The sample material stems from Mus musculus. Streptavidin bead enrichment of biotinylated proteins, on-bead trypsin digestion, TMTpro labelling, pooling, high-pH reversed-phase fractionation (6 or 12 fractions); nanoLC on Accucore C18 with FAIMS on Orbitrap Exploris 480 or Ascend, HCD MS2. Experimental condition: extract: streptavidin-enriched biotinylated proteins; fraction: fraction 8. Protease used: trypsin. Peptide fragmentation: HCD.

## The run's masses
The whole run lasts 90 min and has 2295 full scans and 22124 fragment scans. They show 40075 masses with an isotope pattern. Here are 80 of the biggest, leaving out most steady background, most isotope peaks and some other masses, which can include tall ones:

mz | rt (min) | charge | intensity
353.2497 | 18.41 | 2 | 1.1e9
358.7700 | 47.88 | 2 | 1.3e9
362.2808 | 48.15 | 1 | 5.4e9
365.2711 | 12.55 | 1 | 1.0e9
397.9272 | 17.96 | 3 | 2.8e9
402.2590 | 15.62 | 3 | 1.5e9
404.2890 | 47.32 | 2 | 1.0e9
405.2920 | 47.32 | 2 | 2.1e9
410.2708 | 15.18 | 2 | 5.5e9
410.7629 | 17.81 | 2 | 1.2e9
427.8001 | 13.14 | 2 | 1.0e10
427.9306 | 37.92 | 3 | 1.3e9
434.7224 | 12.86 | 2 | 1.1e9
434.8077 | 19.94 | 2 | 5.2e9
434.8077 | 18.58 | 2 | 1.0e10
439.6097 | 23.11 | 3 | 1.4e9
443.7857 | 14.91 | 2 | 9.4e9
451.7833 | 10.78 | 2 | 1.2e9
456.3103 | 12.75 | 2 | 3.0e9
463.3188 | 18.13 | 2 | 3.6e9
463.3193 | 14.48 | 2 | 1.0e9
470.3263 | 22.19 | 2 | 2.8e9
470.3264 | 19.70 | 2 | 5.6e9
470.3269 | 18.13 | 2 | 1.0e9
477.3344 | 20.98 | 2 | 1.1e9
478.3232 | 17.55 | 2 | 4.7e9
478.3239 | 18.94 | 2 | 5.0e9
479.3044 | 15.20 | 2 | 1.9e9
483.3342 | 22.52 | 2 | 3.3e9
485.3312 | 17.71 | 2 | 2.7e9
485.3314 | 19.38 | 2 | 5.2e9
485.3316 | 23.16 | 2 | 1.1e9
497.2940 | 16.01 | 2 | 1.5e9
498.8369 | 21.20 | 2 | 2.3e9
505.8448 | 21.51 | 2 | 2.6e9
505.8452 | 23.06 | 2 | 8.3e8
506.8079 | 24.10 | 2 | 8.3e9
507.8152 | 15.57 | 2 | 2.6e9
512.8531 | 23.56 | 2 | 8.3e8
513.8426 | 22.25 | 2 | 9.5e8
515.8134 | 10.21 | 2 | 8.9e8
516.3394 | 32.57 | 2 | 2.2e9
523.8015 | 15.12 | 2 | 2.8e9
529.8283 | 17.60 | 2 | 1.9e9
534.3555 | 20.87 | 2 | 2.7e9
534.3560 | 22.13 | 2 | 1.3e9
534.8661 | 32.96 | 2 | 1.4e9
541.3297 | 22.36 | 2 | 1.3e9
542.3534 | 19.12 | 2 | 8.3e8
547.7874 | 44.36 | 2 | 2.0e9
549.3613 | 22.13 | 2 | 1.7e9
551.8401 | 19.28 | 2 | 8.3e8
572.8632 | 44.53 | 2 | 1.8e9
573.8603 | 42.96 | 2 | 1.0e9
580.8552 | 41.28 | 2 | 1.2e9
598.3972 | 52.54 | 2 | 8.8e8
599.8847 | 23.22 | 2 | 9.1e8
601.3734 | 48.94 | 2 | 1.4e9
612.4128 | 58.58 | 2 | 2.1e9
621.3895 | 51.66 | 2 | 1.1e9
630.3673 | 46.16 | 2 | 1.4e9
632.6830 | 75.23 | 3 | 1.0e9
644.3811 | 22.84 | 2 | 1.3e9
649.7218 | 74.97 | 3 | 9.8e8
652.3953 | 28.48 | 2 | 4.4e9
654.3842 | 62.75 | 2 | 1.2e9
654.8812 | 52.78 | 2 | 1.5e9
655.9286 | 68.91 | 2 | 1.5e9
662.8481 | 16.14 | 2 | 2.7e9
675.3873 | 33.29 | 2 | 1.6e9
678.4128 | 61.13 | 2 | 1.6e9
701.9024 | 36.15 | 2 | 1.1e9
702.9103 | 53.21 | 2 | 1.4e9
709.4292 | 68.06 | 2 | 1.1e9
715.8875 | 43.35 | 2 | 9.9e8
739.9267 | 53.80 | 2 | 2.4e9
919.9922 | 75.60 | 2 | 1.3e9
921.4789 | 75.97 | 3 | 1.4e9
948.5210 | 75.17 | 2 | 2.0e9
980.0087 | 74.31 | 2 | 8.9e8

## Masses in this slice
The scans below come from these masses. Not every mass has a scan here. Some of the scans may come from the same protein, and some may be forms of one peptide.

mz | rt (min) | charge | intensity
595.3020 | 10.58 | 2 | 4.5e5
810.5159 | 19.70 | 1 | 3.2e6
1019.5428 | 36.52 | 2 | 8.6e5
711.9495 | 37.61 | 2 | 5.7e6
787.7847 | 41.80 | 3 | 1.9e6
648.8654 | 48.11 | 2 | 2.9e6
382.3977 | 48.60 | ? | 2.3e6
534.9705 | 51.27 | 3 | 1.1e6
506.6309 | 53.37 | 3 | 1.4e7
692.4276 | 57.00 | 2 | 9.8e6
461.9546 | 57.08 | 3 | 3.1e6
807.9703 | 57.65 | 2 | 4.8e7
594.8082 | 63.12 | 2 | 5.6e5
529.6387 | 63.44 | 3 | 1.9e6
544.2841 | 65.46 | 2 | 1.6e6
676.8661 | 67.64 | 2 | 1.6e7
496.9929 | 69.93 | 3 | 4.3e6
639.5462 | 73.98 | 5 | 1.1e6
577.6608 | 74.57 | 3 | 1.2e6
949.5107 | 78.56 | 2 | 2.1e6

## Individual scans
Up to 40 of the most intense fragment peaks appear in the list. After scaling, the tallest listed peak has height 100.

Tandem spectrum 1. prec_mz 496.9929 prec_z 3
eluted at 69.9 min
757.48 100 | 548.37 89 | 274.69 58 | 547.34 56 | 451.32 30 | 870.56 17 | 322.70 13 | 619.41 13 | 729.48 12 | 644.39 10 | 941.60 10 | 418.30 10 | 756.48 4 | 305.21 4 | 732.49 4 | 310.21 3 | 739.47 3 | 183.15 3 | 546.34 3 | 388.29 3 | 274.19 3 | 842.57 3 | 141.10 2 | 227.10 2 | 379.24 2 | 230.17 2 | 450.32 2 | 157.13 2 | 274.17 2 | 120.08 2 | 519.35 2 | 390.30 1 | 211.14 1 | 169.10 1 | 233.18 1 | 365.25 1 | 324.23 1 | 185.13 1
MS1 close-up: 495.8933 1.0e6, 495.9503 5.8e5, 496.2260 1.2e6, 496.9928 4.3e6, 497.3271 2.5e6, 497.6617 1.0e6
Best hit: [TMTpro]-LEPLLAPK[TMTpro]
Confidence: almost certain, 99%
Other possibilities: -
Ions assigned: [(451.32, "y1"), (548.37, "y2"), (274.69, "y2++"), (619.41, "y3"), (310.21, "y3++"), (732.49, "y4"), (418.30, "b1"), (547.34, "b2"), (644.39, "b3"), (757.48, "b4"), (870.56, "b5"), (941.60, "b6"), (739.47, "b4-H2O"), (390.30, "a1"), (519.35, "a2"), (729.48, "a4"), (842.57, "a5"), (141.10, "int AP-CO"), (157.13, "int LA-CO"), (169.10, "int AP"), (183.15, "int PL-CO"), (185.13, "int LA"), (211.14, "int PL"), (227.10, "int EP"), (324.23, "int PLL"), (305.21, "whole tag")]

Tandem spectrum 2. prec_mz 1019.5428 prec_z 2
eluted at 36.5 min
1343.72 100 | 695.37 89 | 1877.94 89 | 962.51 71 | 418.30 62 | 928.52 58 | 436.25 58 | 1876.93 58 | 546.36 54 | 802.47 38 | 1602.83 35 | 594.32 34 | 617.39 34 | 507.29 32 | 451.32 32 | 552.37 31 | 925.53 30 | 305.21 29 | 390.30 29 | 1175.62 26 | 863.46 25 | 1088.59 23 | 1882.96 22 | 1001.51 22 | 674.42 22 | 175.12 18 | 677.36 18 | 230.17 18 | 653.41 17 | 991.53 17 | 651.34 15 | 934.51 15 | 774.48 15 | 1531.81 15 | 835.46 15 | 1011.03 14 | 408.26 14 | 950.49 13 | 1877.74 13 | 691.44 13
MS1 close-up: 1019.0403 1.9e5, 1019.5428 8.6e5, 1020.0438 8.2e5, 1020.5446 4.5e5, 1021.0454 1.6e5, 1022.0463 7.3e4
Best hit: [TMTpro]-MASTPASYGNTTTK[TMTpro]
Confidence: almost certain, 99%
Other possibilities: -
Ions assigned: [(451.32, "y1"), (552.37, "y2"), (653.41, "y3"), (925.53, "y6"), (1088.59, "y7"), (1175.62, "y8"), (1343.72, "y10"), (1602.83, "y13"), (436.25, "b1"), (507.29, "b2"), (594.32, "b3"), (695.37, "b4"), (863.46, "b6"), (950.49, "b7"), (677.36, "b4-H2O"), (408.26, "a1"), (835.46, "a6"), (1011.03, "p-NH3++"), (305.21, "whole tag")]

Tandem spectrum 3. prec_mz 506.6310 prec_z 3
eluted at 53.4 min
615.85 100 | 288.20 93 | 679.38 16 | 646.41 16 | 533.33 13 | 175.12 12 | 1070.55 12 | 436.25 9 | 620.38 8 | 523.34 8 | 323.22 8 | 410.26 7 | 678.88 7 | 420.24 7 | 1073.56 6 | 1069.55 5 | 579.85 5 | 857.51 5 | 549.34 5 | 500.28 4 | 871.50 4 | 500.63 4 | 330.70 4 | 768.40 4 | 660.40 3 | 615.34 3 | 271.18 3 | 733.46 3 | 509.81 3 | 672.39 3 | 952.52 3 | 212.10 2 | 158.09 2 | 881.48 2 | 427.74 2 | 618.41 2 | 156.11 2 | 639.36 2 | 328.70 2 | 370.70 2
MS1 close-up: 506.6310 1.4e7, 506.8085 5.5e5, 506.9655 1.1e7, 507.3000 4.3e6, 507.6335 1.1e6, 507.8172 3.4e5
Best hit: [TMTpro]-MIALERPDLR
Confidence: almost certain, 99%
Other possibilities: -
Ions assigned: [(175.12, "y1"), (288.20, "y2"), (500.28, "y4"), (328.70, "y5++"), (436.25, "b1"), (549.34, "b2"), (620.38, "b3"), (733.46, "b4"), (509.81, "b6++"), (615.85, "b8++"), (672.39, "b9++"), (158.09, "y1-NH3"), (271.18, "y2-NH3"), (639.36, "y5-NH3"), (768.40, "y6-NH3"), (881.48, "y7-NH3"), (952.52, "y8-NH3"), (500.63, "p-H2O+++")]

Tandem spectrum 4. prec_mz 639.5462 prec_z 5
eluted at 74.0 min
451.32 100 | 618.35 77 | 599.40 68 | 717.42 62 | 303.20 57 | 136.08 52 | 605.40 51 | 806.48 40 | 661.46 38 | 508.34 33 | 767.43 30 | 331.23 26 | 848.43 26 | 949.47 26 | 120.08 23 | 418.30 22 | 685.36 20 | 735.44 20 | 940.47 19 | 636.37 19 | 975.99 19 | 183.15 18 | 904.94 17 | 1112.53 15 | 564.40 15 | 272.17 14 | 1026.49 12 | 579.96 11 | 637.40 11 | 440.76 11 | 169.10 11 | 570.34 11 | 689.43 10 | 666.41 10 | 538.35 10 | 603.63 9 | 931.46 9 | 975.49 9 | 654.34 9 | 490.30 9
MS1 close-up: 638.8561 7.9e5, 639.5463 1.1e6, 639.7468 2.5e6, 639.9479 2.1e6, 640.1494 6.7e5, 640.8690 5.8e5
Best hit: [TMTpro]-AGGAGVPAFYTSTGYGTLVQEGGSPIK[TMTpro]
Confidence: about even, 60%
Other possibilities: other (about even, 40%)
Ions assigned: [(451.32, "y1"), (564.40, "y2"), (661.46, "y3"), (331.23, "y3++"), (490.30, "b3"), (618.35, "b5"), (717.42, "b6"), (689.43, "a6"), (120.08, "immonium F"), (136.08, "immonium Y")]

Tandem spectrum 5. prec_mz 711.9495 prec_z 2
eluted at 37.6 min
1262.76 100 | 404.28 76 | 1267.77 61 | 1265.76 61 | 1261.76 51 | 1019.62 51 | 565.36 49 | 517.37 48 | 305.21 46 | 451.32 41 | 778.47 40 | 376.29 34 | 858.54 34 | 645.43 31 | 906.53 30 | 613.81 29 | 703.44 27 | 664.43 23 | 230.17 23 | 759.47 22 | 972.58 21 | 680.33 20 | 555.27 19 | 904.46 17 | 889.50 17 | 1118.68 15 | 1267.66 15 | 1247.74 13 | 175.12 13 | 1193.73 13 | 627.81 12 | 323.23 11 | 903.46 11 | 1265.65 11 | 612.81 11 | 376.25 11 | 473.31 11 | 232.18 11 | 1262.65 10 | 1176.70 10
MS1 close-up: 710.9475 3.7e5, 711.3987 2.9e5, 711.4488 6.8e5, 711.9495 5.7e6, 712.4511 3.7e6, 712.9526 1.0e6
Best hit: [TMTpro]-VIQNVNK[TMTpro]
Confidence: almost certain, 99%
Other possibilities: -
Ions assigned: [(451.32, "y1"), (565.36, "y2"), (664.43, "y3"), (778.47, "y4"), (906.53, "y5"), (1019.62, "y6"), (404.28, "b1"), (517.37, "b2"), (645.43, "b3"), (759.47, "b4"), (858.54, "b5"), (972.58, "b6"), (889.50, "y5-NH3"), (376.29, "a1"), (703.44, "p-NH3++"), (305.21, "whole tag")]

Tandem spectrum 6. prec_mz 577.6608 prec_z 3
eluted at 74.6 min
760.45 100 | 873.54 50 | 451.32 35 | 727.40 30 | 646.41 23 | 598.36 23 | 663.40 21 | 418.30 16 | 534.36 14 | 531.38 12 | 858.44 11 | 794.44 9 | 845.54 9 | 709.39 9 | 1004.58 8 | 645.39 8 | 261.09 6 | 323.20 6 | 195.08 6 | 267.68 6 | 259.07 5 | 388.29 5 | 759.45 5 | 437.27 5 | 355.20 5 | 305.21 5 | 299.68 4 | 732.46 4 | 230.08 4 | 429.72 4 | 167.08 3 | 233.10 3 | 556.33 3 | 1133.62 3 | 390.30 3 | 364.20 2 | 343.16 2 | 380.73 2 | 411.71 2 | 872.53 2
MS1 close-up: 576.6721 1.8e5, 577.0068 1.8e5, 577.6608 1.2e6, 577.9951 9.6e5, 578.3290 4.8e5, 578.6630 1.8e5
Best hit: [TMTpro]-ILDNLMEM[Oxidation]K[TMTpro]
Confidence: almost certain, 99%
Other possibilities: -
Ions assigned: [(451.32, "y1"), (598.36, "y2"), (299.68, "y2++"), (727.40, "y3"), (364.20, "y3++"), (858.44, "y4"), (429.72, "y4++"), (418.30, "b1"), (531.38, "b2"), (646.41, "b3"), (760.45, "b4"), (873.54, "b5"), (1004.58, "b6"), (1133.62, "b7"), (534.36, "y2-CH4SO"), (267.68, "y2-CH4SO++"), (663.40, "y3-CH4SO"), (709.39, "y3-H2O"), (355.20, "y3-H2O++"), (794.44, "y4-CH4SO"), (390.30, "a1"), (732.46, "a4"), (845.54, "a5"), (556.33, "p-CH4SO+++"), (230.08, "int DN"), (233.10, "int ME-CO"), (261.09, "int ME"), (343.16, "int LDN"), (305.21, "whole tag")]

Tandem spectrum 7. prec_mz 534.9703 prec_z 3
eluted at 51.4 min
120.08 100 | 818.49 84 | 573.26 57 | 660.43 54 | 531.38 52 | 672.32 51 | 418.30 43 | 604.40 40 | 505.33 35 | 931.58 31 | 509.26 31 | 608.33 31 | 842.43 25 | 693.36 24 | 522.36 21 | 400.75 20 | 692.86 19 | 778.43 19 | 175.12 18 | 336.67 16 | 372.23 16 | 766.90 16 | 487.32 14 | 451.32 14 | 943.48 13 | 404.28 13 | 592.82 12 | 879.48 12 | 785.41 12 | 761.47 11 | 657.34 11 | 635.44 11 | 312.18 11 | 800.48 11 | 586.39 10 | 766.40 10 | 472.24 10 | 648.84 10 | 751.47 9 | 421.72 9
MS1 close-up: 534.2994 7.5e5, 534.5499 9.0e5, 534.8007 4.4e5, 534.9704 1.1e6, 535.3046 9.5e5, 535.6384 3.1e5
Best hit: [TMTpro]-LLETGLVNM[Oxidation]HR
Confidence: almost certain, 99%
Other possibilities: -
Ions assigned: [(175.12, "y1"), (312.18, "y2"), (573.26, "y4"), (672.32, "y5"), (336.67, "y5++"), (785.41, "y6"), (842.43, "y7"), (421.72, "y7++"), (943.48, "y8"), (472.24, "y8++"), (418.30, "b1"), (531.38, "b2"), (660.43, "b3"), (761.47, "b4"), (818.49, "b5"), (931.58, "b6"), (509.26, "y4-CH4SO"), (608.33, "y5-CH4SO"), (778.43, "y7-CH4SO"), (879.48, "y8-CH4SO"), (800.48, "b5-H2O")]

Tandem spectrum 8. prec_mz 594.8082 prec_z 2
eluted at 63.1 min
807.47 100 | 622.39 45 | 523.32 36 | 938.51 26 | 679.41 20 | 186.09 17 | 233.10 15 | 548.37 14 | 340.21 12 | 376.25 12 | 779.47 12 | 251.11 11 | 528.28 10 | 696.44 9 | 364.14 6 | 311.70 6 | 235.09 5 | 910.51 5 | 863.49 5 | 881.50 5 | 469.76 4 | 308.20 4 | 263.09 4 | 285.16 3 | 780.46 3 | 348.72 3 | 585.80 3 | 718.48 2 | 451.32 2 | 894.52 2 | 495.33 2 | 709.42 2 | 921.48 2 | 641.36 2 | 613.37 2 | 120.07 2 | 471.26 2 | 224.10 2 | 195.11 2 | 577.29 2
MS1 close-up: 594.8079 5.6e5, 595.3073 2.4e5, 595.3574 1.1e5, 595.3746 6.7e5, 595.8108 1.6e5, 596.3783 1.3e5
Best hit: [TMTpro]-AFVGQMMT
Confidence: almost certain, 99%
Other possibilities: -
Ions assigned: [(120.07, "y1"), (251.11, "y2"), (376.25, "b1"), (523.32, "b2"), (622.39, "b3"), (679.41, "b4"), (807.47, "b5"), (938.51, "b6"), (233.10, "y2-H2O"), (364.14, "y3-H2O"), (921.48, "b6-NH3"), (495.33, "a2"), (779.47, "a5"), (910.51, "a6"), (585.80, "p-H2O++"), (186.09, "int GQ"), (235.09, "int MM-CO"), (263.09, "int MM"), (285.16, "int VGQ")]

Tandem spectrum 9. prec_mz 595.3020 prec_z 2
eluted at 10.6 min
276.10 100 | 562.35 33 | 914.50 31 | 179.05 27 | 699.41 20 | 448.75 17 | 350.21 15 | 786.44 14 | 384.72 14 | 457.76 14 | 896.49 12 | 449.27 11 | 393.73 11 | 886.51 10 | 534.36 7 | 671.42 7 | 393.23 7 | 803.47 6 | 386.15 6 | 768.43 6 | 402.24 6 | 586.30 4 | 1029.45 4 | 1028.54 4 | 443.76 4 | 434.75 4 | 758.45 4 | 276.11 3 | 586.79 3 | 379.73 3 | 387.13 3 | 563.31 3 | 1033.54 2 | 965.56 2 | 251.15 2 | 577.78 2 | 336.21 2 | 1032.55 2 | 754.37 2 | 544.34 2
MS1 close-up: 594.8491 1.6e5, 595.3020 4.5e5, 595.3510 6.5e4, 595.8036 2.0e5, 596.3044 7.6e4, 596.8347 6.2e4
Best hit: [TMTpro]-GSIHSQPC[Carbamidomethyl]
Confidence: almost certain, 99%
Other possibilities: -
Ions assigned: [(179.05, "y1"), (276.10, "y2"), (449.27, "b2"), (562.35, "b3"), (699.41, "b4"), (350.21, "b4++"), (786.44, "b5"), (393.73, "b5++"), (914.50, "b6"), (457.76, "b6++"), (386.15, "y3-H2O"), (387.13, "y3-NH3"), (544.34, "b3-H2O"), (768.43, "b5-H2O"), (384.72, "b5-H2O++"), (896.49, "b6-H2O"), (448.75, "b6-H2O++"), (534.36, "a3"), (671.42, "a4"), (758.45, "a5"), (886.51, "a6"), (586.30, "p-H2O++"), (586.79, "p-NH3++"), (251.15, "int IH")]

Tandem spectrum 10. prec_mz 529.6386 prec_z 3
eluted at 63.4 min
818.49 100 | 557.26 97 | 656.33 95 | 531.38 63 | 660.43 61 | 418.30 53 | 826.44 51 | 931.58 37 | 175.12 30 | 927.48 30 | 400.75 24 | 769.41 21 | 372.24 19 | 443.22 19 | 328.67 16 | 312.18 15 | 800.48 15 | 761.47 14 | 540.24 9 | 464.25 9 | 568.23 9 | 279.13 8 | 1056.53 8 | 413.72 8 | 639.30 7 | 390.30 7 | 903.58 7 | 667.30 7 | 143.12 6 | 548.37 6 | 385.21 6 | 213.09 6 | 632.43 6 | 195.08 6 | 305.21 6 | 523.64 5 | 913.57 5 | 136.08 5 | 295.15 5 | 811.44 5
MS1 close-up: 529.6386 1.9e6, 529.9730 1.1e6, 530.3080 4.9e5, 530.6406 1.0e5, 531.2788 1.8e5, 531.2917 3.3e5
Against scan 7, the neutral mass is about 16.00 Da lighter. Recurring here: scan 7's b1, b2, b3, b4, b5, b6, y1 and y2. Moved by the same mass, divided by the ion's charge: that scan's y4 to 557.26, y5 to 656.33, y5++ to 328.67, y6 to 769.41, y7 to 826.44.
Best hit: [TMTpro]-LLETGLVNMHR
Confidence: almost certain, 99%
Other possibilities: -
Ions assigned: [(175.12, "y1"), (312.18, "y2"), (443.22, "y3"), (557.26, "y4"), (279.13, "y4++"), (656.33, "y5"), (328.67, "y5++"), (769.41, "y6"), (385.21, "y6++"), (826.44, "y7"), (413.72, "y7++"), (927.48, "y8"), (464.25, "y8++"), (1056.53, "y9"), (418.30, "b1"), (531.38, "b2"), (660.43, "b3"), (761.47, "b4"), (818.49, "b5"), (931.58, "b6"), (295.15, "y2-NH3"), (540.24, "y4-NH3"), (639.30, "y5-NH3"), (800.48, "b5-H2O"), (913.57, "b6-H2O"), (390.30, "a1"), (632.43, "a3"), (903.58, "a6"), (523.64, "p-H2O+++"), (305.21, "whole tag")]

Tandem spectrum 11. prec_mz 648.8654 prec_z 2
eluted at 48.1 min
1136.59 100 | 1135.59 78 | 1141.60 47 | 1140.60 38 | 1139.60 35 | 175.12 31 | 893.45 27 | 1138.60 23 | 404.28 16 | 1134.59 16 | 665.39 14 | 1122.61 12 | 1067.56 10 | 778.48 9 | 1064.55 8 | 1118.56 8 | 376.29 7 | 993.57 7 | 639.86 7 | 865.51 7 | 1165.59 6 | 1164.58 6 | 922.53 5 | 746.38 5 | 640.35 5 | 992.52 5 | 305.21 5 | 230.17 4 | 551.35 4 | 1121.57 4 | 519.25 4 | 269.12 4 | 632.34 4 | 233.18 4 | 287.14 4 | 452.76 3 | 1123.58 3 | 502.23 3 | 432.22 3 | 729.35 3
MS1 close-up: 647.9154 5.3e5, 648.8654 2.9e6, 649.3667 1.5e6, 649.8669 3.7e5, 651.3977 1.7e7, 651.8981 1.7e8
Best hit: [TMTpro]-VFNLSGAER
Confidence: almost certain, 99%
Other possibilities: -
Ions assigned: [(175.12, "y1"), (432.22, "y4"), (519.25, "y5"), (632.34, "y6"), (746.38, "y7"), (893.45, "y8"), (404.28, "b1"), (551.35, "b2"), (665.39, "b3"), (778.48, "b4"), (865.51, "b5"), (922.53, "b6"), (993.57, "b7"), (1122.61, "b8"), (287.14, "y2-NH3"), (502.23, "y5-NH3"), (729.35, "y7-NH3"), (376.29, "a1"), (639.86, "p-H2O++"), (640.35, "p-NH3++"), (305.21, "whole tag")]

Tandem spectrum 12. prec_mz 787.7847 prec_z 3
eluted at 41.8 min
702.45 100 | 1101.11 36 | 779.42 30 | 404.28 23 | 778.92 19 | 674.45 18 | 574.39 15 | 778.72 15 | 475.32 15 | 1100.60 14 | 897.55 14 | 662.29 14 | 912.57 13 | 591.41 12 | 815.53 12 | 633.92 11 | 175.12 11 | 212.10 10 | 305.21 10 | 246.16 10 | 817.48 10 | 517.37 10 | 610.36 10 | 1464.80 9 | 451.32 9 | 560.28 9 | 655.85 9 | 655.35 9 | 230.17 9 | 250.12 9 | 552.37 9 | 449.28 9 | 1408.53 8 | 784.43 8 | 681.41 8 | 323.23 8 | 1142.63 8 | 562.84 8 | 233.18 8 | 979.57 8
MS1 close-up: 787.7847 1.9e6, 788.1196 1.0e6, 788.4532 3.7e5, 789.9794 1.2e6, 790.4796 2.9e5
Best hit: [TMTpro]-C[Carbamidomethyl]K[TMTpro]PPQYGQLETK[TMTpro]
Confidence: almost certain, 99%
Other possibilities: -
Ions assigned: [(451.32, "y1"), (552.37, "y2"), (681.41, "y3"), (979.57, "y6"), (1142.63, "y7"), (1464.80, "y10"), (897.55, "b2"), (449.28, "b2++"), (610.36, "b5++"), (784.43, "b8++"), (305.21, "whole tag")]

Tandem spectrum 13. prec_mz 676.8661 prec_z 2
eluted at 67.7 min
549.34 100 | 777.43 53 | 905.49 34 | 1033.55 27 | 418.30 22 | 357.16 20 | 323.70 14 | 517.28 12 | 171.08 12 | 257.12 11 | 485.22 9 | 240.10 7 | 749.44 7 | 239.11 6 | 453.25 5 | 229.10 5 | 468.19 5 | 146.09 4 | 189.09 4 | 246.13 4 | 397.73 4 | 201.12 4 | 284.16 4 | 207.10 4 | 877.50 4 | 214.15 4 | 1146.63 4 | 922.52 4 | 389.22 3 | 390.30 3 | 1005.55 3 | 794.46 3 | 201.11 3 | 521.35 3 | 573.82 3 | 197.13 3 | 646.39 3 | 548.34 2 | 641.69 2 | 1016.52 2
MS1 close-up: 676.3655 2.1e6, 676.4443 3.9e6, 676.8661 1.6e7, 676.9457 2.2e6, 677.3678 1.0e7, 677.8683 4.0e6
Best hit: [TMTpro]-LMPMQQIST
Confidence: almost certain, 99%
Other possibilities: -
Ions assigned: [(207.10, "y2"), (418.30, "b1"), (549.34, "b2"), (646.39, "b3"), (777.43, "b4"), (905.49, "b5"), (1033.55, "b6"), (1146.63, "b7"), (189.09, "y2-H2O"), (1016.52, "b6-NH3"), (390.30, "a1"), (521.35, "a2"), (749.44, "a4"), (877.50, "a5"), (1005.55, "a6"), (201.11, "int MP-CO"), (201.12, "int IS"), (229.10, "int MP"), (257.12, "int QQ"), (357.16, "int PMQ"), (485.22, "int PMQQ")]

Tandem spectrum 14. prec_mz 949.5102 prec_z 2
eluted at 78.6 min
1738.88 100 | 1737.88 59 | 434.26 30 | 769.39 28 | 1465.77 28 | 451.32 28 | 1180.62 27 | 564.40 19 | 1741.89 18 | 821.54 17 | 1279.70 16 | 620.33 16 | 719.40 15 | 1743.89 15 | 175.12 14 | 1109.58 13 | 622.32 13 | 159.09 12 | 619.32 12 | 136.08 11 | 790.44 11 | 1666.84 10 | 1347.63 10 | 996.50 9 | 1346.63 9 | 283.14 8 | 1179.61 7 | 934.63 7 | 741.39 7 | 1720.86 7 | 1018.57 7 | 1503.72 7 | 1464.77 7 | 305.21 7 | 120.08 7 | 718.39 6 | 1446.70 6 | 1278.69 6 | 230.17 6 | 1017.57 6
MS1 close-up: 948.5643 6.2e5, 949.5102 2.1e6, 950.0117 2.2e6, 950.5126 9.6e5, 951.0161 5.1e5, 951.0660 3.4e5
Best hit: [TMTpro]-EWVALNYVPFAER
Confidence: almost certain, 99%
Other possibilities: -
Ions assigned: [(175.12, "y1"), (619.32, "y5"), (718.39, "y6"), (1179.61, "y10"), (1278.69, "y11"), (1464.77, "y12"), (434.26, "b1"), (620.33, "b2"), (719.40, "b3"), (790.44, "b4"), (1017.57, "b6"), (1180.62, "b7"), (1279.70, "b8"), (120.08, "immonium F"), (136.08, "immonium Y"), (159.09, "immonium W"), (305.21, "whole tag"), (1018.57, "b6 isotope")]

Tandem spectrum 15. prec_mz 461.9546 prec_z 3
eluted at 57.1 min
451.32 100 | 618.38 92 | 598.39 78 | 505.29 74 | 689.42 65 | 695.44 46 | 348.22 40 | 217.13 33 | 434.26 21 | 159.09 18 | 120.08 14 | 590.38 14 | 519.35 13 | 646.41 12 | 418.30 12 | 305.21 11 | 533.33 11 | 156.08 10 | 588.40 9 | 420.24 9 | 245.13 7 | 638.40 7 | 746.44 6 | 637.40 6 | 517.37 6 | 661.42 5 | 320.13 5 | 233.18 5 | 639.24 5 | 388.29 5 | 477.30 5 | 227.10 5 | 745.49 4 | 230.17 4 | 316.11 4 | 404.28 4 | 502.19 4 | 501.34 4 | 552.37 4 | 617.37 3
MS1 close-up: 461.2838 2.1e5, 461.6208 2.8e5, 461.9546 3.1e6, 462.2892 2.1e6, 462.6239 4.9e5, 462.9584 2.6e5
Best hit: [TMTpro]-EALAPFK[TMTpro]
Confidence: almost certain, 98%
Other possibilities: -
Ions assigned: [(451.32, "y1"), (598.39, "y2"), (695.44, "y3"), (348.22, "y3++"), (434.26, "b1"), (505.29, "b2"), (618.38, "b3"), (689.42, "b4"), (477.30, "a2"), (590.38, "a3"), (661.42, "a4"), (217.13, "int PF-CO"), (245.13, "int PF"), (120.08, "immonium F"), (305.21, "whole tag")]

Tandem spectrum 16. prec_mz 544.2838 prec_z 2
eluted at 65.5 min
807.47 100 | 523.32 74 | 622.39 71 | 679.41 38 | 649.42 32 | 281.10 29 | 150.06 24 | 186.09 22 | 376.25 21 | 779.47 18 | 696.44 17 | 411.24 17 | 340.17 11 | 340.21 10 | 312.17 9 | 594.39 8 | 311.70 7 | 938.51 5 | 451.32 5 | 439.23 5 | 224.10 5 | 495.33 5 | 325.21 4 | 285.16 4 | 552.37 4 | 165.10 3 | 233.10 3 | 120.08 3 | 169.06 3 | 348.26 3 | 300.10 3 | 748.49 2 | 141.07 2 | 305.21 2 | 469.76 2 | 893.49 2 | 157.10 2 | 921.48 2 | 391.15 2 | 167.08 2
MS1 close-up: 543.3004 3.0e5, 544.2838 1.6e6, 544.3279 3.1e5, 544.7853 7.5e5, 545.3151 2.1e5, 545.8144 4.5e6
Compared with scan 8, the neutral mass is about 101.05 Da lighter. Shared peaks include scan 8's b1, b2, b3, b4, b5 and b6. Moved by the same mass: that scan's y2 to 150.06 (y1 here).
Best hit: [TMTpro]-AFVGQMM
Confidence: almost certain, 99%
Other possibilities: -
Ions assigned: [(150.06, "y1"), (281.10, "y2"), (376.25, "b1"), (523.32, "b2"), (622.39, "b3"), (679.41, "b4"), (807.47, "b5"), (938.51, "b6"), (391.15, "y3-H2O"), (921.48, "b6-NH3"), (348.26, "a1"), (495.33, "a2"), (594.39, "a3"), (779.47, "a5"), (157.10, "int VG"), (186.09, "int GQ"), (285.16, "int VGQ"), (120.08, "immonium F"), (305.21, "whole tag")]

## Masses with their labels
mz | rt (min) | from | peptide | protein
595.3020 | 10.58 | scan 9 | [TMTpro]-GSIHSQPC[Carbamidomethyl] | Mon2
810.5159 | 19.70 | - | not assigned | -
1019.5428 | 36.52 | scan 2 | [TMTpro]-MASTPASYGNTTTK[TMTpro] | Scfd1
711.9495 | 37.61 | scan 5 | [TMTpro]-VIQNVNK[TMTpro] | Atp6v1d
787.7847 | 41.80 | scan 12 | [TMTpro]-C[Carbamidomethyl]K[TMTpro]PPQYGQLETK[TMTpro] | Mon2
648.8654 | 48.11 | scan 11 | [TMTpro]-VFNLSGAER | Pitpnm1
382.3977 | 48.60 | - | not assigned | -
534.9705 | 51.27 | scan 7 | [TMTpro]-LLETGLVNM[Oxidation]HR | Mon2
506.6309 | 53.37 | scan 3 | [TMTpro]-MIALERPDLR | Psmd6
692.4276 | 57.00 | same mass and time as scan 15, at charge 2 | [TMTpro]-EALAPFK[TMTpro] | Mon2
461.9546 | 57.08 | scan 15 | [TMTpro]-EALAPFK[TMTpro] | Mon2
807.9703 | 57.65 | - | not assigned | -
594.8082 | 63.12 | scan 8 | [TMTpro]-AFVGQMMT | Mon2
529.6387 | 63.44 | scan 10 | [TMTpro]-LLETGLVNMHR | Mon2
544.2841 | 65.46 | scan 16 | [TMTpro]-AFVGQMM | Mon2
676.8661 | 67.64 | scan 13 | [TMTpro]-LMPMQQIST | Oxct1
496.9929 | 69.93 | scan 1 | [TMTpro]-LEPLLAPK[TMTpro] | Pitpnm1
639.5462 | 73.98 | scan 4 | [TMTpro]-AGGAGVPAFYTSTGYGTLVQEGGSPIK[TMTpro] (uncertain) | Oxct1, if the peptide is right
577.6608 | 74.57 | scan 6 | [TMTpro]-ILDNLMEM[Oxidation]K[TMTpro] | Scfd1
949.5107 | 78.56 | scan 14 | [TMTpro]-EWVALNYVPFAER | Mon2

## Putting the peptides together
- Scans 1 and 11: 2 peptides of Membrane-associated phosphatidylinositol transfer protein 1 (Pitpnm1, O35954). These scans cover residues 125-133 and 739-746 of its 1243 residues.
- Scans 2 and 6: 2 peptides of Sec1 family domain-containing protein 1 (Scfd1, Q8BRF7). These scans cover residues 499-512 and 547-555 of its 639 residues.
- Scans 7, 8, 9, 10, 12, 14, 15 and 16: 7 peptides of Protein MON2 homolog (Mon2, Q80TL7). These scans cover residues 795-805, 1370-1381, 1398-1410, 1542-1549, 1554-1561 and 1694-1700 of its 1715 residues.